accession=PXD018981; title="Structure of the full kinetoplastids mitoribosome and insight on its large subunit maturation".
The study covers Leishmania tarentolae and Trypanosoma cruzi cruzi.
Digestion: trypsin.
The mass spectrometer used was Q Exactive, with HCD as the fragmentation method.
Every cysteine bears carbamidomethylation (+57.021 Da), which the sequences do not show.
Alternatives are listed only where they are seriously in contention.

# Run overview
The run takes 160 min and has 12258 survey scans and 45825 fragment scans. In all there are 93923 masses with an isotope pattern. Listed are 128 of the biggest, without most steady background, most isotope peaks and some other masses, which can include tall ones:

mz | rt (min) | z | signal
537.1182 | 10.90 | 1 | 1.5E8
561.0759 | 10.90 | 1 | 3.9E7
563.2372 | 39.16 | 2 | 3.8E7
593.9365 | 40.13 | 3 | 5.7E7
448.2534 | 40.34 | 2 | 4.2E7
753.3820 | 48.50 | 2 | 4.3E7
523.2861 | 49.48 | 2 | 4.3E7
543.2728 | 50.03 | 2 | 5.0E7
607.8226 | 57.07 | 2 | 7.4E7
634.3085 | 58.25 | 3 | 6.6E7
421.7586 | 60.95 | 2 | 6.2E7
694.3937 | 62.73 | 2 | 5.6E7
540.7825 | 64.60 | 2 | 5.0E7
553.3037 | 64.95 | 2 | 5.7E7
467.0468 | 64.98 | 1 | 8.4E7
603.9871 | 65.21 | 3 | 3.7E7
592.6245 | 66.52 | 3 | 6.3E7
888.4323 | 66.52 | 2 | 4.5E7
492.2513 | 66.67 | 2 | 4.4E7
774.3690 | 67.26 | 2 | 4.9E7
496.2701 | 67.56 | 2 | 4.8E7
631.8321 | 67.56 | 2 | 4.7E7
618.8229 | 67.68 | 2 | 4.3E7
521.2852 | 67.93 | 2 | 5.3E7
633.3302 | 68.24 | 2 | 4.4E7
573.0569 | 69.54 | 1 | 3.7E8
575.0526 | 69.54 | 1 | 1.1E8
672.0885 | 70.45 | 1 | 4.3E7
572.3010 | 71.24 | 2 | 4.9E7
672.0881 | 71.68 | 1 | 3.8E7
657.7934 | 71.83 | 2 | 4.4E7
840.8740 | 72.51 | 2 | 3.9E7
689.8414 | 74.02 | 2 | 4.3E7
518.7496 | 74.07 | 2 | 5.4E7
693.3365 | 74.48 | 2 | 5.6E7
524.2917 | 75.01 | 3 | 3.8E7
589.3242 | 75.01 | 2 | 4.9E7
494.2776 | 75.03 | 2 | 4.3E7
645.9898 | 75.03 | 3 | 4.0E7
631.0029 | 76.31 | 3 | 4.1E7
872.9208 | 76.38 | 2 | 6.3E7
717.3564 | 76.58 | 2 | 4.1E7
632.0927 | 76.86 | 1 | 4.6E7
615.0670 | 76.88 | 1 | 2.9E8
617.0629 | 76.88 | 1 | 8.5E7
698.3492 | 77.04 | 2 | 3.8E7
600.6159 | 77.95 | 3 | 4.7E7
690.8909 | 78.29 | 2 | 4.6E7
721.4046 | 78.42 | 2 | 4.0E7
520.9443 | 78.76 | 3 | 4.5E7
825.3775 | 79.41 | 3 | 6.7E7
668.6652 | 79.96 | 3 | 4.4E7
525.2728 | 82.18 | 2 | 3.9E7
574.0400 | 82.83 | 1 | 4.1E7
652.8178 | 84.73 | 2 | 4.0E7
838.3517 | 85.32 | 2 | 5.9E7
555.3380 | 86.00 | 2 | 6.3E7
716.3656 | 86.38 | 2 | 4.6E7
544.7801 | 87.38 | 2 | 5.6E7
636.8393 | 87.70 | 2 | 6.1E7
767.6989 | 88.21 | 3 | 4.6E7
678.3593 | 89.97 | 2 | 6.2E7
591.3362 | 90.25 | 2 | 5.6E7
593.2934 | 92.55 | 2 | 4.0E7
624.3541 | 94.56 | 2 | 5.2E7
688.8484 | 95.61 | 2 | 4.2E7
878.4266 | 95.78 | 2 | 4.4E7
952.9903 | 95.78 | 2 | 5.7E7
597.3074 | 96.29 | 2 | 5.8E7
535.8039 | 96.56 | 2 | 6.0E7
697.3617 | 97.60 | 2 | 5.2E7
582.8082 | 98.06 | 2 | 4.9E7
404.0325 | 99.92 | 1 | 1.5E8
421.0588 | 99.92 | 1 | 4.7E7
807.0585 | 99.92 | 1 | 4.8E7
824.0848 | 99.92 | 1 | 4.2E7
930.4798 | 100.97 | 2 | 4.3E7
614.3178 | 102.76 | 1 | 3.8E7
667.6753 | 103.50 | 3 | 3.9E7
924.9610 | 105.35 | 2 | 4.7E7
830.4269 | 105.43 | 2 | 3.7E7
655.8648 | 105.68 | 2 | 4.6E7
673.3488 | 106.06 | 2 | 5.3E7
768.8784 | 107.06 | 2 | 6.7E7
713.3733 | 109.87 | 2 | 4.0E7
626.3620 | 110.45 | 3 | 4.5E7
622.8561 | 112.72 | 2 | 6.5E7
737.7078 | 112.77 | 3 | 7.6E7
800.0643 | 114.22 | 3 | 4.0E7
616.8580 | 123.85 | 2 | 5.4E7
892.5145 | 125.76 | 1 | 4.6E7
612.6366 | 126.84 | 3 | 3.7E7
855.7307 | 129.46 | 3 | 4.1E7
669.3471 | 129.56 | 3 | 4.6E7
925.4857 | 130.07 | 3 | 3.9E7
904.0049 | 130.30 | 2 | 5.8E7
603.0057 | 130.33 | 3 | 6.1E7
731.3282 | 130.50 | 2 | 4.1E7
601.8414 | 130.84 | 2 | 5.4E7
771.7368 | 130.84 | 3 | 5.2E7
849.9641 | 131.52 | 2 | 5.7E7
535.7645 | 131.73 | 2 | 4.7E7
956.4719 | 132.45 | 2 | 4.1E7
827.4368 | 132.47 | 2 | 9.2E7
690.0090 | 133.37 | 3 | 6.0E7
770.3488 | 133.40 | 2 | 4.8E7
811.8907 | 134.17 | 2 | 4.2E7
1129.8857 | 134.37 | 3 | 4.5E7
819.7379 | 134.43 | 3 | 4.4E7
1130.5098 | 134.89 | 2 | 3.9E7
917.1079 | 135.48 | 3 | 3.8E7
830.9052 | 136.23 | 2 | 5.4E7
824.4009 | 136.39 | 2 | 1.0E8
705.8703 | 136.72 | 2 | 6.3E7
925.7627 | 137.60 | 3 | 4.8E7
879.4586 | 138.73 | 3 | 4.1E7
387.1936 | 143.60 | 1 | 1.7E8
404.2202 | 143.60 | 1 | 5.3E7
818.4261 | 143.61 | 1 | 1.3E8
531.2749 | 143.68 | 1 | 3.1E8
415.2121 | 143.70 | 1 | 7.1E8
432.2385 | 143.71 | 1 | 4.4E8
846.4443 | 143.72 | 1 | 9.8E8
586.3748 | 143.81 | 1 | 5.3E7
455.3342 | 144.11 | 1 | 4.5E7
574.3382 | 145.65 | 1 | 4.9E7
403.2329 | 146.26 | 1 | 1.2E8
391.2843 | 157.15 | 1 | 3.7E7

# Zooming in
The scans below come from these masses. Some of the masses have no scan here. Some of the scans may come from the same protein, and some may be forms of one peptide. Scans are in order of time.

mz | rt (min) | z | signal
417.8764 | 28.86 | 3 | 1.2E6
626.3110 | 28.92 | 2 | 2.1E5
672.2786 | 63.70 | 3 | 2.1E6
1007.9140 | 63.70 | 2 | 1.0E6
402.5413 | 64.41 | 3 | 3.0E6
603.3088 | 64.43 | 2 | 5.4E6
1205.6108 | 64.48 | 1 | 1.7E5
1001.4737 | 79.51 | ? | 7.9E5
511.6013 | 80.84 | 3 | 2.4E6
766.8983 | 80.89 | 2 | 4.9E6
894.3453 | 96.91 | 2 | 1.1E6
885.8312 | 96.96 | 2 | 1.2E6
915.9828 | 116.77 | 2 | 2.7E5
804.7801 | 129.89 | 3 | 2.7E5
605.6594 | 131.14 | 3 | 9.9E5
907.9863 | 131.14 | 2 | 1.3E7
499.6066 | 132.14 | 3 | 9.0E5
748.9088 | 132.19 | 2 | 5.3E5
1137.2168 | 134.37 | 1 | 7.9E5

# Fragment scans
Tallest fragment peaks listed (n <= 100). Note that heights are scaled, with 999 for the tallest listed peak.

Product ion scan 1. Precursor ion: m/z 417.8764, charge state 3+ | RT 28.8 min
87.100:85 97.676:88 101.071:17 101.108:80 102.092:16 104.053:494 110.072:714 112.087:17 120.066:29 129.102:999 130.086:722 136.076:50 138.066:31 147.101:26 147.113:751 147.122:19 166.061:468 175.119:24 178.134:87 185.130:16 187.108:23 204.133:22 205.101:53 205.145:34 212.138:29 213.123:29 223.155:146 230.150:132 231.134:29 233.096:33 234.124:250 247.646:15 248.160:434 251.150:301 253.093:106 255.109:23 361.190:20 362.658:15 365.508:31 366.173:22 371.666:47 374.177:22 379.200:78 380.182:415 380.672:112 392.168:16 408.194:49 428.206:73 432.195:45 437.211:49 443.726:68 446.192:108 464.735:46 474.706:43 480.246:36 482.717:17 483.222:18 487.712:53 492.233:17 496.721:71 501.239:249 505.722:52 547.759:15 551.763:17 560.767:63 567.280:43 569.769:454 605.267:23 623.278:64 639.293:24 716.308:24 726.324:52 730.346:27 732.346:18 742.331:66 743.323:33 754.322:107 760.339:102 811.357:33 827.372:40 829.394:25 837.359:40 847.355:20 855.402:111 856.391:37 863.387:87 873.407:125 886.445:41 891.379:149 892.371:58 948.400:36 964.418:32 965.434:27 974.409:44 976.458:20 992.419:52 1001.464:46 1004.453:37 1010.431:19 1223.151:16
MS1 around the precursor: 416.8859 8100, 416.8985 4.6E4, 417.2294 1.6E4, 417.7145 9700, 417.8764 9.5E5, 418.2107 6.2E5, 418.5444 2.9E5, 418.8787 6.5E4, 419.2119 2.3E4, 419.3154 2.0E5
Proposed peptide: IHDRYSTMTK
Probability correct: 0.99
Alternatives: none
Protein: Dehydrogenase-like protein (LtaPh_2510800, A0A640KNF0)
Ions assigned:
101.11,imm K
104.05,imm M
110.07,imm H
112.09,imm R-NH3
129.10,y1-H2O
130.09,y1-NH3
136.08,imm Y
147.11,y1
205.10,int. TM-CO
223.16,a2
230.15,y2-H2O
231.13,y2-NH3
233.10,int. TM
248.16,y2
251.15,b2
253.09,int. HD
361.19,y3-H2O
366.17,b3
379.20,y3
380.18,y9³⁺
428.21,b7-H2O²⁺
437.21,b7²⁺
443.73,y7²⁺
480.25,y4
492.23,y8-H2O²⁺
501.24,y8²⁺
560.77,y9-H2O²⁺
567.28,y5
569.77,y9²⁺
730.35,y6
855.40,b7-H2O
856.39,b7-NH3
886.45,y7
1001.46,y8
1004.45,b8

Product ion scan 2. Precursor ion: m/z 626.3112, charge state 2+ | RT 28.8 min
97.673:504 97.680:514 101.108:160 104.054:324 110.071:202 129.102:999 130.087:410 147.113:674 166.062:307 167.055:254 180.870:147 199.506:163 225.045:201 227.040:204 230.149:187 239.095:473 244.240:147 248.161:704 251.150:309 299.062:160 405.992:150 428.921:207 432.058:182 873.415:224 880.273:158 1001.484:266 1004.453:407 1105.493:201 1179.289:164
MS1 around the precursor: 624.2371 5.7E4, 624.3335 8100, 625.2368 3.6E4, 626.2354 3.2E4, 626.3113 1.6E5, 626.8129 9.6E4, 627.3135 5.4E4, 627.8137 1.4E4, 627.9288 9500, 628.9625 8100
The same neutral mass as scan 1, in a different charge state and at about the same time. Recurring here: that scan's b2, b8, y1, y2 and y8.
Proposed peptide: IHDRYSTMTK
Probability correct: 0.90
Alternatives: none
Protein: Dehydrogenase-like protein (LtaPh_2510800, A0A640KNF0)
Ions assigned:
101.11,imm K
104.05,imm M
110.07,imm H
129.10,y1-H2O
130.09,y1-NH3
147.11,y1
230.15,y2-H2O
248.16,y2
251.15,b2
873.42,b7
1001.48,y8
1004.45,b8
1105.49,b9

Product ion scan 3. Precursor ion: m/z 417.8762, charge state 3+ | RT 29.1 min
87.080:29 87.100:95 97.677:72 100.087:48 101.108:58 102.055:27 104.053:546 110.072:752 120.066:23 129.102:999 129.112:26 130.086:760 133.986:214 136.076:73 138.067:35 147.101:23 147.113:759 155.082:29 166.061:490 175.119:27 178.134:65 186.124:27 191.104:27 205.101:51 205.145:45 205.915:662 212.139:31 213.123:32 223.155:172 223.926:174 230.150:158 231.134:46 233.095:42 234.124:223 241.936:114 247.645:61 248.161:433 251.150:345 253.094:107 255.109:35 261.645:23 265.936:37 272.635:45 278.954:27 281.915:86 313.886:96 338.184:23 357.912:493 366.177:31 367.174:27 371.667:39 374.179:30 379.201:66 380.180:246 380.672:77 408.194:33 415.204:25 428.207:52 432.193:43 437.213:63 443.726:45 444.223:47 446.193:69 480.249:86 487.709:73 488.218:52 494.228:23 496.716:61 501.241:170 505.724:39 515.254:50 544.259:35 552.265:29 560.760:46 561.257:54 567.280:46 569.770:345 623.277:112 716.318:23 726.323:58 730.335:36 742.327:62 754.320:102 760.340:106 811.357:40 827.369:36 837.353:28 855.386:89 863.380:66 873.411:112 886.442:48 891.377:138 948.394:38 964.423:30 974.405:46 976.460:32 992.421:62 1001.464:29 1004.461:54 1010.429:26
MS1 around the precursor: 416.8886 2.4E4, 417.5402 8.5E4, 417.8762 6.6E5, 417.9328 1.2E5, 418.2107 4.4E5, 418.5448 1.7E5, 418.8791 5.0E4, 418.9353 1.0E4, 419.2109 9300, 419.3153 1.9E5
The same precursor as scan 1 and at about the same time. Shared peaks include scan 1's y4, y5, y7, y7²⁺, y8, y8²⁺, y9²⁺ and y9³⁺.
Proposed peptide: IHDRYSTMTK
Probability correct: 0.99
Alternatives: none
Protein: Dehydrogenase-like protein (LtaPh_2510800, A0A640KNF0)
Ions assigned:
101.11,imm K
104.05,imm M
110.07,imm H
129.10,y1-H2O
129.11,imm R
130.09,y1-NH3
136.08,imm Y
147.11,y1
205.10,int. TM-CO
223.16,a2
230.15,y2-H2O
231.13,y2-NH3
233.10,int. TM
248.16,y2
251.15,b2
253.09,int. HD
261.65,b4²⁺
338.18,a3
366.18,b3
379.20,y3
380.18,y9³⁺
428.21,b7-H2O²⁺
437.21,b7²⁺
443.73,y7²⁺
480.25,y4
501.24,y8²⁺
560.76,y9-H2O²⁺
561.26,y9-NH3²⁺
567.28,y5
569.77,y9²⁺
886.44,y7
976.46,a8
1001.46,y8
1004.46,b8

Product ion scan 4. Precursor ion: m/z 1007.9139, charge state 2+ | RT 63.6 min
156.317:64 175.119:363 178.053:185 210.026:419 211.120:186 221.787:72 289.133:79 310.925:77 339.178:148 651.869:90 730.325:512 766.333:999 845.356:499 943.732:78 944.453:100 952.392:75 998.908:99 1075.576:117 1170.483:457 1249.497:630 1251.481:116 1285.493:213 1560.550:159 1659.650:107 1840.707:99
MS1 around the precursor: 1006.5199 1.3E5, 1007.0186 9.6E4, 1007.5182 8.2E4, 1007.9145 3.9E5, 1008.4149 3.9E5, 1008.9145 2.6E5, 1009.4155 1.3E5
Proposed peptide: ARQVCDDMSADGATCAMR
Probability correct: 0.90
Alternatives: none
Protein: Dehydrogenase-like protein (LtaPh_2510800, A0A640KNF0)
Ions assigned:
175.12,y1
211.12,b2-NH3
289.13,y2-NH3
339.18,b3-NH3
730.33,b6
766.33,y7
845.36,b7
952.39,y9
998.91,precursor-H2O²⁺
1170.48,y11
1249.50,b11
1285.49,y12
1560.55,y14
1659.65,y15
1840.71,b17

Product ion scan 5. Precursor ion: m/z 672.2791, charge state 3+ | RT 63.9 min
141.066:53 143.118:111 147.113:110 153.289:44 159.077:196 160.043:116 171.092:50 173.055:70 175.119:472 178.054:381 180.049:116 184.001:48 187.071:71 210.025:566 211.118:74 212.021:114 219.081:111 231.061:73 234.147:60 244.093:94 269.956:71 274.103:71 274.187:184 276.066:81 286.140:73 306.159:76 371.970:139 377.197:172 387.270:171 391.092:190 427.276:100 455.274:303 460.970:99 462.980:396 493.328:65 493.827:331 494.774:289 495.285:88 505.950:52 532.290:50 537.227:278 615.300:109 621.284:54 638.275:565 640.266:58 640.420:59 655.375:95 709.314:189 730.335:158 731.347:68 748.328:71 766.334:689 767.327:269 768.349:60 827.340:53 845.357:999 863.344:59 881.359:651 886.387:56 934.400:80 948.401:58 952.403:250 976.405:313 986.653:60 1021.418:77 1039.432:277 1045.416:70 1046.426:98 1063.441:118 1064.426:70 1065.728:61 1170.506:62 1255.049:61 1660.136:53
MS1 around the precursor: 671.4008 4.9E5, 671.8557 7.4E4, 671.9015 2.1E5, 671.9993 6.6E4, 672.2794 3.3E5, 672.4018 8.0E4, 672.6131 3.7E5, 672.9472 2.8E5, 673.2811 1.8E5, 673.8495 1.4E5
The same neutral mass as scan 4, in a different charge state and at about the same time. The peaks in common include that scan's b6, b7, y1, y7 and y9.
Proposed peptide: ARQVCDDMSADGATCAMR
Probability correct: 0.99
Alternatives: none
Protein: Dehydrogenase-like protein (LtaPh_2510800, A0A640KNF0)
Ions assigned:
141.07,int. SA-H2O
159.08,int. SA
173.06,int. DG
175.12,y1
187.07,int. AD
211.12,b2-NH3
219.08,int. MS
231.06,int. DD
244.09,int. ADG
274.10,int. SAD
276.07,int. CD
306.16,y2
377.20,y3
391.09,int. CDD
427.28,a4
455.27,b4
537.23,y4
615.30,b5
638.28,y5
709.31,y6
730.34,b6
748.33,y7-H2O
766.33,y7
827.34,b7-H2O
845.36,b7
863.34,y8-H2O
881.36,y8
934.40,y9-H2O
948.40,a8
952.40,y9
976.41,b8
1021.42,y10-H2O
1039.43,y10
1045.42,b9-H2O
1063.44,b9

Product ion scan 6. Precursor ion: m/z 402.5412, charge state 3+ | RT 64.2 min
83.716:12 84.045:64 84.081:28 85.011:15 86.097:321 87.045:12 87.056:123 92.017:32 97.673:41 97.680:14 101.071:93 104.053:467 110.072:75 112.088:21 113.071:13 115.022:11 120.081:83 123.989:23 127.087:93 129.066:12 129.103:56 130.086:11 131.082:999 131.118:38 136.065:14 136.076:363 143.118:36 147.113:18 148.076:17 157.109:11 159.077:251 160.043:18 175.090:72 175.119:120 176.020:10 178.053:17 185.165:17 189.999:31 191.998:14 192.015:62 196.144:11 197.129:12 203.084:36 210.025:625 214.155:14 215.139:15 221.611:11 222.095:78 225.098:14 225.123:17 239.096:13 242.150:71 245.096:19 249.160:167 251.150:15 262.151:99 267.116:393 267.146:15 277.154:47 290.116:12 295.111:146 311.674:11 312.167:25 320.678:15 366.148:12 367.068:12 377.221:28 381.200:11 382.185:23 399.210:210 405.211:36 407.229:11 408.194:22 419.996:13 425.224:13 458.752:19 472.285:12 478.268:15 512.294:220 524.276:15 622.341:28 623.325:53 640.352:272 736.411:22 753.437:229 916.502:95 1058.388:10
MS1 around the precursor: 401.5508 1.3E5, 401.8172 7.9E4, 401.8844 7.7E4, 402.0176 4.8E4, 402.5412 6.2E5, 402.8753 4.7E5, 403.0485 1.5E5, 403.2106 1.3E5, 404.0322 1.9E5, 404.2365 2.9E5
Proposed peptide: SAMYLQIHSR
Probability correct: 0.99
Alternatives: none
Protein: Dehydrogenase-like protein (LtaPh_2510800, A0A640KNF0)
Ions assigned:
84.05,imm Q-NH3
86.10,imm L/I
101.07,imm Q
104.05,imm M
110.07,imm H
112.09,imm R-NH3
131.08,a2
136.08,imm Y
157.11,y1-H2O
159.08,b2
175.09,int. AM-CO
175.12,y1
203.08,int. AM
214.16,int. LQ-CO
225.10,int. HS
242.15,int. LQ
249.16,int. YL-CO
251.15,int. IH
262.15,y2
267.12,int. MY-CO
277.15,int. YL
290.12,b3
295.11,int. MY
311.67,y5-H2O²⁺
312.17,y5-NH3²⁺
320.68,y5²⁺
366.15,int. AMY
377.22,y6²⁺
381.20,y3-H2O
382.19,y3-NH3
399.21,y3
405.21,int. YLQ
408.19,int. MYL
458.75,y7²⁺
512.29,y4
524.28,y8²⁺
622.34,y5-H2O
623.33,y5-NH3
640.35,y5
736.41,y6-NH3
753.44,y6
916.50,y7

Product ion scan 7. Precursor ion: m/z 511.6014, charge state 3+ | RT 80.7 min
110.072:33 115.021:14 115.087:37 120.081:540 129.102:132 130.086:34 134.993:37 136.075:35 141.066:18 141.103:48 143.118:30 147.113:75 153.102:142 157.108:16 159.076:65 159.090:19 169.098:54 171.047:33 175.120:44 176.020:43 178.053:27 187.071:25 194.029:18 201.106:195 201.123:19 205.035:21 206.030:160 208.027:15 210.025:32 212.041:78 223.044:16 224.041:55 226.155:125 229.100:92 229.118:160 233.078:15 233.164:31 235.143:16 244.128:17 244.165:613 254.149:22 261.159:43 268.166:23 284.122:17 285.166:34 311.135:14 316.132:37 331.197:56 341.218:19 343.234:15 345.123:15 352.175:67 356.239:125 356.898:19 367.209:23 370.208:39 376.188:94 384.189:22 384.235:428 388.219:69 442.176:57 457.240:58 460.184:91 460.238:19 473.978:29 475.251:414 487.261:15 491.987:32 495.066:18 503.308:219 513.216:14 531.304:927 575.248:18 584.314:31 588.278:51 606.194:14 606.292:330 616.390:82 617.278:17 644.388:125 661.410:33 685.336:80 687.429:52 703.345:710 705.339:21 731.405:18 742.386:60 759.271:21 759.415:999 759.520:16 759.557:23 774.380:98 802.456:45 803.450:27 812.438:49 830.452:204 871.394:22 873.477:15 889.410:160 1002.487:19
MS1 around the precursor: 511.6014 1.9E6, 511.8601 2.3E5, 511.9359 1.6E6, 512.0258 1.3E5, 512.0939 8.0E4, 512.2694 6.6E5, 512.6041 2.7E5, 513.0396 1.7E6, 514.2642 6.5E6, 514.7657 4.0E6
Proposed peptide: RGAVFLDAPMSGSPK
Probability correct: 0.99
Alternatives: none
Protein: Dehydrogenase-like protein (LtaPh_2510800, A0A640KNF0)
Ions assigned:
120.08,imm F
129.10,y1-H2O
130.09,y1-NH3
141.10,int. AP-CO
147.11,y1
159.08,int. DA-CO
169.10,int. AP
187.07,int. DA
201.11,int. PM-CO
201.12,int. LD-CO
226.16,y2-H2O
229.10,int. PM
229.12,int. LD
233.16,int. FL-CO
244.17,y2
261.16,int. FL
284.12,int. DAP
285.17,b3
316.13,int. PMS
331.20,y3
352.18,y7²⁺
356.24,a4
367.21,b4-NH3
370.21,y4-H2O
376.19,int. FLD
384.24,b4
388.22,y4
457.24,y5-H2O
460.18,int. PMSGS
475.25,y5
503.31,a5
531.30,b5
588.28,y6-H2O
606.29,y6
616.39,a6
644.39,b6
685.34,y7-H2O
703.35,y7
742.39,b7-NH3
759.42,b7
774.38,y8
802.46,a8
812.44,b8-H2O
830.45,b8
871.39,y9-H2O
889.41,y9
1002.49,y10

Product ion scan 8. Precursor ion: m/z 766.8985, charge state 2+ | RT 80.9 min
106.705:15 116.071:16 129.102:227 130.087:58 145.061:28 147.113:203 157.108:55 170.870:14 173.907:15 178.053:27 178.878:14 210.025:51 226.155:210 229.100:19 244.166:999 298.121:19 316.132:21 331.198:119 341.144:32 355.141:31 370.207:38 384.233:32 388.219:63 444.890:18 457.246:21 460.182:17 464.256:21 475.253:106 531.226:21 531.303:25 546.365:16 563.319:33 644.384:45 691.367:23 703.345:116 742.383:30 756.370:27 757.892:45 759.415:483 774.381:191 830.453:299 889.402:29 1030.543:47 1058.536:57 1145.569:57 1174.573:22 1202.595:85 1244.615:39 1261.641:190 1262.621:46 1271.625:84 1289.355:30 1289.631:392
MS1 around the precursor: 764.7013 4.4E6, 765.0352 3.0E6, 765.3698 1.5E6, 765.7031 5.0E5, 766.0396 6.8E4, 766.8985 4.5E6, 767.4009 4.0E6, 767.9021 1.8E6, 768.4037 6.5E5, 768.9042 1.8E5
Same neutral mass as scan 7, in a different charge state and at about the same time. Recurring here: that scan's y1, y2, y3, y4, y5, y7, y8 and y9.
Proposed peptide: RGAVFLDAPMSGSPK
Probability correct: 0.99
Alternatives: none
Protein: Dehydrogenase-like protein (LtaPh_2510800, A0A640KNF0)
Ions assigned:
129.10,y1-H2O
130.09,y1-NH3
145.06,int. SG
147.11,y1
226.16,y2-H2O
229.10,int. PM
244.17,y2
298.12,int. PMS-H2O
316.13,int. PMS
331.20,y3
370.21,y4-H2O
384.23,b4
388.22,y4
457.25,y5-H2O
460.18,int. PMSGS
464.26,b9²⁺
475.25,y5
531.30,b5
644.38,b6
703.35,y7
742.38,b7-NH3
756.37,y8-H2O
757.89,precursor-H2O²⁺
759.42,b7
774.38,y8
830.45,b8
889.40,y9
1030.54,a10
1058.54,b10
1145.57,b11
1202.60,b12
1261.64,a13
1271.63,b13-H2O
1289.63,b13

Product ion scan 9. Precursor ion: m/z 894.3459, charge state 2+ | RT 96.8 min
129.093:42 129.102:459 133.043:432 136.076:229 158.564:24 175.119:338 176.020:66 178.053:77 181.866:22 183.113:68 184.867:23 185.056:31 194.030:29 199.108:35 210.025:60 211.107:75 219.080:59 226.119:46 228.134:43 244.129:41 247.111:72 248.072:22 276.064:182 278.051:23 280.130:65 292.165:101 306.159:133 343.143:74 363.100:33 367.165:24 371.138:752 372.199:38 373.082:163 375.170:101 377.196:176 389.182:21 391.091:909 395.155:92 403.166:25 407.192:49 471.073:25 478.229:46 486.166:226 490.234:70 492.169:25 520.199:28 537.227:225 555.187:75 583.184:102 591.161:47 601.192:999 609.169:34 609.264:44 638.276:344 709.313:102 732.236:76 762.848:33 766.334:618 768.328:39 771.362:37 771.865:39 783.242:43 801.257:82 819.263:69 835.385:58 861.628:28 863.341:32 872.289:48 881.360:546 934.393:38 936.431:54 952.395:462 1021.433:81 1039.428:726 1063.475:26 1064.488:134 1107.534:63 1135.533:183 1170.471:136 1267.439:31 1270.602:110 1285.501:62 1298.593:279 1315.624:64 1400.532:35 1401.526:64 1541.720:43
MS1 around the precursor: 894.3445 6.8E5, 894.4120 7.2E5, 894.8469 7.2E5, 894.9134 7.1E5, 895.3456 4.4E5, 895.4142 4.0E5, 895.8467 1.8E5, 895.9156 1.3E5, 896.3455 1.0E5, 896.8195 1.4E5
Relative to scan 4, this peptide measures about 227.14 Da lighter. Shared peaks include that scan's y1, y7, y9, y11 and y12.
Proposed peptide: QVCDDMSADGATCAMR
Probability correct: 0.99
Alternatives: none
Protein: Dehydrogenase-like protein (LtaPh_2510800, A0A640KNF0)
Ions assigned:
133.04,imm C(cam)
175.12,y1
211.11,b2-NH3
219.08,int. MS
228.13,b2
248.07,int. CD-CO
276.06,int. CD
306.16,y2
371.14,b3-NH3
377.20,y3
391.09,int. CDD
486.17,b4-NH3
520.20,y4-NH3
537.23,y4
601.19,b5-NH3
638.28,y5
709.31,y6
732.24,b6-NH3
766.33,y7
819.26,b7-NH3
881.36,y8
934.39,y9-H2O
952.40,y9
1039.43,y10
1170.47,y11
1285.50,y12
1400.53,y13
Likely interfering peptide: TNRWNYTQAYKDMP/2 at m/z 894.41, with y2 247.11, b3 372.20, y4 490.23, b6 835.39, b7 936.43, b8 1064.49, b9 1135.53, b10 1298.59, b12 1541.72

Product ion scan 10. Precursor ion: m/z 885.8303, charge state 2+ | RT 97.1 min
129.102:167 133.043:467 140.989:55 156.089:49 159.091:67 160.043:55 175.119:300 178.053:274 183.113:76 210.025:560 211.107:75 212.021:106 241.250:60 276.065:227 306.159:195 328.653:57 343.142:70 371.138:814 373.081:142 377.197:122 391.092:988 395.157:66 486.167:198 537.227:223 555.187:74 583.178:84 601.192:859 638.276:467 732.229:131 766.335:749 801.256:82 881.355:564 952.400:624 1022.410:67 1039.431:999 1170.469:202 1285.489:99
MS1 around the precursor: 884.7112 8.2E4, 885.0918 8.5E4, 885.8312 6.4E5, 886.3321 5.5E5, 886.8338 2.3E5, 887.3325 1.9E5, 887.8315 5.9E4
Relative to scan 9, the neutral mass is about 17.03 Da lighter. Shared peaks include that scan's y4, y5, y7, y8, y9, y10, y11 and y12. Shifted by that mass: that scan's b2 to 211.11.
Proposed peptide: (pyro)-QVCDDMSADGATCAMR
Probability correct: 0.99
Alternatives: none
Protein: Dehydrogenase-like protein (LtaPh_2510800, A0A640KNF0)
Ions assigned:
133.04,imm C(cam)
175.12,y1
183.11,a2
211.11,b2
276.07,int. CD
306.16,y2
343.14,a3
371.14,b3
377.20,y3
391.09,int. CDD
486.17,b4
537.23,y4
583.18,b5-H2O
601.19,b5
638.28,y5
732.23,b6
766.34,y7
801.26,b7-H2O
881.36,y8
952.40,y9
1022.41,y10-NH3
1039.43,y10
1170.47,y11
1285.49,y12

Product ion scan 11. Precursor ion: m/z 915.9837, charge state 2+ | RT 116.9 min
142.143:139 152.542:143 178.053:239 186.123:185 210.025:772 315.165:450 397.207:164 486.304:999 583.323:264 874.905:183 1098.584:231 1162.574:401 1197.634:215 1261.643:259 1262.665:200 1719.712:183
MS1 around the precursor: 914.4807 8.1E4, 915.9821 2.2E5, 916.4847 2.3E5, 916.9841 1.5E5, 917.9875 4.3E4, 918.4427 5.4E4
Proposed peptide: SLNVGVVGM(ox)GNMGIPITR
Probability correct: 0.30
Alternatives: SLNVGVVGMGNM(ox)GIPITR (0.30); other (0.40)
The fragments leave the site open.
Protein: Dehydrogenase-like protein (LtaPh_2510800, A0A640KNF0), if the peptide is right
Ions assigned under the best match:
315.17,b3
397.21,b4-NH3
486.30,y4
1162.57,y11
1197.63,y12-CH4SO
1261.64,y12

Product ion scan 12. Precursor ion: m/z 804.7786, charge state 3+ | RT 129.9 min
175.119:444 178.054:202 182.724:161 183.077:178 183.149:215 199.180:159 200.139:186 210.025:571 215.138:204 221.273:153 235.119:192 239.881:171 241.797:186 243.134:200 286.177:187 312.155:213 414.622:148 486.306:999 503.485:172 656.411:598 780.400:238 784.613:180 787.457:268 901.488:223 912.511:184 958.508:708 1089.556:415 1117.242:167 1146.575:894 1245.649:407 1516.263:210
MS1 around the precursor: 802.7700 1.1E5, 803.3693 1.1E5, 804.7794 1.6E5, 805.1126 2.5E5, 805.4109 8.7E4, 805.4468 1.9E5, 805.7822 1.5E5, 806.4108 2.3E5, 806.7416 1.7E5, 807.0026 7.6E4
Proposed peptide: (ac)-SAIKRSLNVGVVGMGNMGIPITR
Probability correct: 0.90
Alternatives: none
Protein: Dehydrogenase-like protein (LtaPh_2510800, A0A640KNF0)
Ions assigned:
175.12,y1
183.08,b2-H2O
215.14,int. IT
286.18,a3
486.31,y4
656.41,y6
787.46,y7
901.49,y8
912.51,b8
958.51,y9
1089.56,y10
1146.58,y11
1245.65,y12

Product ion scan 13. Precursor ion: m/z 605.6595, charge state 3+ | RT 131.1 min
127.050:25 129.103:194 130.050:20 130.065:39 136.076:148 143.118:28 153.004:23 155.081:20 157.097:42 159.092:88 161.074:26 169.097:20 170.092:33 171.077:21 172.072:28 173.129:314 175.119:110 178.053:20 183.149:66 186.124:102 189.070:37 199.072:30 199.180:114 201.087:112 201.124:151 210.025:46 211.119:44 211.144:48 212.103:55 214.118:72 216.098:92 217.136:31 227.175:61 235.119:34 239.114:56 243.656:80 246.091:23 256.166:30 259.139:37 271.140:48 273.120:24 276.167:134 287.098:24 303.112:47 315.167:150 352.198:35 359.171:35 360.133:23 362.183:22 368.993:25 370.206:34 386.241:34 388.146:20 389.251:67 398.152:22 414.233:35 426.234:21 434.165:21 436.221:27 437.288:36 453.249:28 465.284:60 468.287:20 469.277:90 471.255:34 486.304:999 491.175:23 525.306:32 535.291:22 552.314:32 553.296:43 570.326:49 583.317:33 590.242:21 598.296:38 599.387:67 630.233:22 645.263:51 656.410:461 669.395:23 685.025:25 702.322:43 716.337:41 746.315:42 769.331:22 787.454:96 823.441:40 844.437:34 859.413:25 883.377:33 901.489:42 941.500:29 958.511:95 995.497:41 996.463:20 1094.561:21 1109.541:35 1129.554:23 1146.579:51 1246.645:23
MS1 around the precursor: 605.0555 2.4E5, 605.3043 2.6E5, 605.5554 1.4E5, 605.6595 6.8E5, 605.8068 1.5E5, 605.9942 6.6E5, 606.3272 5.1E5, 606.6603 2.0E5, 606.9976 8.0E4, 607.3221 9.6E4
Against scan 12, the neutral mass is about 597.36 Da lighter. The peaks in common include that scan's y1, y4, y6, y7, y8, y9 and y11.
Proposed peptide: SLNVGVVGMGNMGIPITR
Probability correct: 0.99
Alternatives: none
Protein: Dehydrogenase-like protein (LtaPh_2510800, A0A640KNF0)
Ions assigned:
129.10,int. VG-CO
157.10,int. VG
161.07,int. GM-CO
172.07,int. GN
173.13,a2
175.12,y1
183.15,int. IP-CO
186.12,y3-H2O²⁺
189.07,int. GM
201.12,b2
211.14,int. IP
214.12,int. NV
243.66,y4²⁺
246.09,int. NM
256.17,int. VGV
259.14,y2-NH3
271.14,int. NVG
276.17,y2
303.11,int. MGN
315.17,b3
360.13,int. GMGN
370.21,int. NVGV
386.24,a4
389.25,y3
414.23,b4
453.25,b5-H2O
469.28,y4-NH3
471.26,b5
486.30,y4
552.31,b6-H2O
553.30,b6-NH3
570.33,b6
599.39,y5
656.41,y6
669.40,b7
787.45,y7
901.49,y8
958.51,y9
1129.55,y11-NH3
1146.58,y11

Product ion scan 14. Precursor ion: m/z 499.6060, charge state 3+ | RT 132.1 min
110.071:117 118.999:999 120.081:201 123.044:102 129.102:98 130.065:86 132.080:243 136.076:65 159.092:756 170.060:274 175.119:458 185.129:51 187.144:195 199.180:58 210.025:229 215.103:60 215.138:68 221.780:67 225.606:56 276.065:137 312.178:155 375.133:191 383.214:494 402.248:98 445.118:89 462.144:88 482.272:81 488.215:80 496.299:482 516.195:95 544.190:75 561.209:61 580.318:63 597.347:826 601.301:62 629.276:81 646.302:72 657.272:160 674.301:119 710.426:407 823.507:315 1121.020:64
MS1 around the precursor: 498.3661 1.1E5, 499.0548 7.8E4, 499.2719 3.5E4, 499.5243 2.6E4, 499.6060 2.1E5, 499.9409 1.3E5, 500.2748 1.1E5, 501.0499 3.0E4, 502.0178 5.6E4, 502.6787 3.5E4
Proposed peptide: WCDVILLTLAHR
Probability correct: 0.99
Alternatives: none
Protein: Dehydrogenase-like protein (LtaPh_2510800, A0A640KNF0)
Ions assigned:
110.07,imm H
159.09,imm W
175.12,y1
185.13,int. LA
187.14,int. LT-CO
215.10,int. DV
215.14,int. LT
276.07,int. CD
312.18,y2
375.13,int. CDV
383.21,y3
462.14,b3
488.22,int. CDVI
496.30,y4
561.21,b4
580.32,y5-NH3
597.35,y5
646.30,a5
674.30,b5
710.43,y6
823.51,y7

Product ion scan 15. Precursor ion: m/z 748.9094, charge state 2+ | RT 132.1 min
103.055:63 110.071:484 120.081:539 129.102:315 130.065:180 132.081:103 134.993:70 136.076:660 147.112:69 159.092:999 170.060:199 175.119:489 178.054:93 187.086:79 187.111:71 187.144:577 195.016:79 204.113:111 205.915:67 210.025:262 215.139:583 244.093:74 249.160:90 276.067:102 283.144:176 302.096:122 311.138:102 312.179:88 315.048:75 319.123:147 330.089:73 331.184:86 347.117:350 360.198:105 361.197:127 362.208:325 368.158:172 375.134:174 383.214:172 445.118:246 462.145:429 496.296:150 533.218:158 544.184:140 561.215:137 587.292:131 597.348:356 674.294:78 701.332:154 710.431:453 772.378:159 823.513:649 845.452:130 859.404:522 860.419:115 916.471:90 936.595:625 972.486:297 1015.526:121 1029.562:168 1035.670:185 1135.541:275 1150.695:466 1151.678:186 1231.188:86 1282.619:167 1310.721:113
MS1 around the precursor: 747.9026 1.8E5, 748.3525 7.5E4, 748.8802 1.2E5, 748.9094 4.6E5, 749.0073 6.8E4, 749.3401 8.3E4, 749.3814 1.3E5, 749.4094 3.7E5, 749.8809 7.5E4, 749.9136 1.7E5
The same neutral mass as scan 14, at another charge and at about the same time. Recurring here: that scan's b5, y1, y2, y3, y4, y5, y6 and y7.
Proposed peptide: WCDVILLTLAHR
Probability correct: 0.99
Alternatives: none
Protein: Dehydrogenase-like protein (LtaPh_2510800, A0A640KNF0)
Ions assigned:
110.07,imm H
159.09,imm W
175.12,y1
187.14,int. LT-CO
215.14,int. LT
276.07,int. CD
312.18,y2
319.12,a2
347.12,b2
375.13,int. CDV
383.21,y3
462.15,b3
496.30,y4
533.22,a4
561.22,b4
597.35,y5
674.29,b5
710.43,y6
823.51,y7
936.60,y8
1035.67,y9
1150.70,y10
1310.72,y11

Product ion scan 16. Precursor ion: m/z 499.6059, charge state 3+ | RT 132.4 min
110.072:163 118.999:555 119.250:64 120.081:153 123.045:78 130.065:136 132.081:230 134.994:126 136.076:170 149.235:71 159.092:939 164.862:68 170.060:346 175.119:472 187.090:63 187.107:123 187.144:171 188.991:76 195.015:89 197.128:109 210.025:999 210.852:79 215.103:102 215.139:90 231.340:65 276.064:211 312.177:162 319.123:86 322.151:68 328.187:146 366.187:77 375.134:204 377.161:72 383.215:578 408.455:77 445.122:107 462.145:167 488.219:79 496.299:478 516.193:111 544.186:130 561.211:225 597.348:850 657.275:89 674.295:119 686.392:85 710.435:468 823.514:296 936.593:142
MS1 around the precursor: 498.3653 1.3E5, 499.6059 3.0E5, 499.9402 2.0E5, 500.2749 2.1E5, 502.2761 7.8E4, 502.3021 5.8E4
Same precursor as scan 14 and at about the same time. The peaks in common include scan 14's b5, y1, y2, y3, y4, y5, y6 and y7.
Proposed peptide: WCDVILLTLAHR
Probability correct: 0.99
Alternatives: none
Protein: Dehydrogenase-like protein (LtaPh_2510800, A0A640KNF0)
Ions assigned:
110.07,imm H
159.09,imm W
175.12,y1
187.11,int. DV-CO
187.14,int. LT-CO
197.13,int. LT-H2O
215.10,int. DV
215.14,int. LT
276.06,int. CD
312.18,y2
319.12,a2
328.19,int. DVI
366.19,y3-NH3
375.13,int. CDV
383.22,y3
462.15,b3
488.22,int. CDVI
496.30,y4
561.21,b4
597.35,y5
674.30,b5
710.44,y6
823.51,y7
936.59,y8

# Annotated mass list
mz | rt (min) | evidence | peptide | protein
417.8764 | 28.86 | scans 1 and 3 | IHDRYSTMTK | Dehydrogenase-like protein (A0A640KNF0)
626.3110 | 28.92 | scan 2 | IHDRYSTMTK | Dehydrogenase-like protein (A0A640KNF0)
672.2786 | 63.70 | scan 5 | ARQVCDDMSADGATCAMR | Dehydrogenase-like protein (A0A640KNF0)
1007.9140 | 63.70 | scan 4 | ARQVCDDMSADGATCAMR | Dehydrogenase-like protein (A0A640KNF0)
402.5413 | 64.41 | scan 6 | SAMYLQIHSR | Dehydrogenase-like protein (A0A640KNF0)
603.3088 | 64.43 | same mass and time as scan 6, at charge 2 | SAMYLQIHSR | Dehydrogenase-like protein (A0A640KNF0)
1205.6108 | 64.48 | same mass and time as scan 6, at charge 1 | SAMYLQIHSR | Dehydrogenase-like protein (A0A640KNF0)
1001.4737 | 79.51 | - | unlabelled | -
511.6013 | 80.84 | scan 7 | RGAVFLDAPMSGSPK | Dehydrogenase-like protein (A0A640KNF0)
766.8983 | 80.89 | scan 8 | RGAVFLDAPMSGSPK | Dehydrogenase-like protein (A0A640KNF0)
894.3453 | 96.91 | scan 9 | QVCDDMSADGATCAMR | Dehydrogenase-like protein (A0A640KNF0)
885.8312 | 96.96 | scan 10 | (pyro)-QVCDDMSADGATCAMR | Dehydrogenase-like protein (A0A640KNF0)
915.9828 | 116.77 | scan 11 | SLNVGVVGM(ox)GNMGIPITR (only a guess) | Dehydrogenase-like protein (A0A640KNF0), if the peptide is right
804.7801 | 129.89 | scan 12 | (ac)-SAIKRSLNVGVVGMGNMGIPITR | Dehydrogenase-like protein (A0A640KNF0)
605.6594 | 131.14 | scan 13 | SLNVGVVGMGNMGIPITR | Dehydrogenase-like protein (A0A640KNF0)
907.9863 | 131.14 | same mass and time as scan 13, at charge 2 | SLNVGVVGMGNMGIPITR | Dehydrogenase-like protein (A0A640KNF0)
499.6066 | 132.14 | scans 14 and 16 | WCDVILLTLAHR | Dehydrogenase-like protein (A0A640KNF0)
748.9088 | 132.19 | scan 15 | WCDVILLTLAHR | Dehydrogenase-like protein (A0A640KNF0)
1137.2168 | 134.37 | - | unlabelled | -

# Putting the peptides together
- Scans 1, 2, 3, 4, 5, 6, 7, 8, 9, 10, 12, 13, 14, 15 and 16: 8 peptides of Dehydrogenase-like protein (LtaPh_2510800, A0A640KNF0). These scans cover residues 2-24, 32-41, 46-85 and 130-144 of its 350 residues. Scan 11 may belong here too.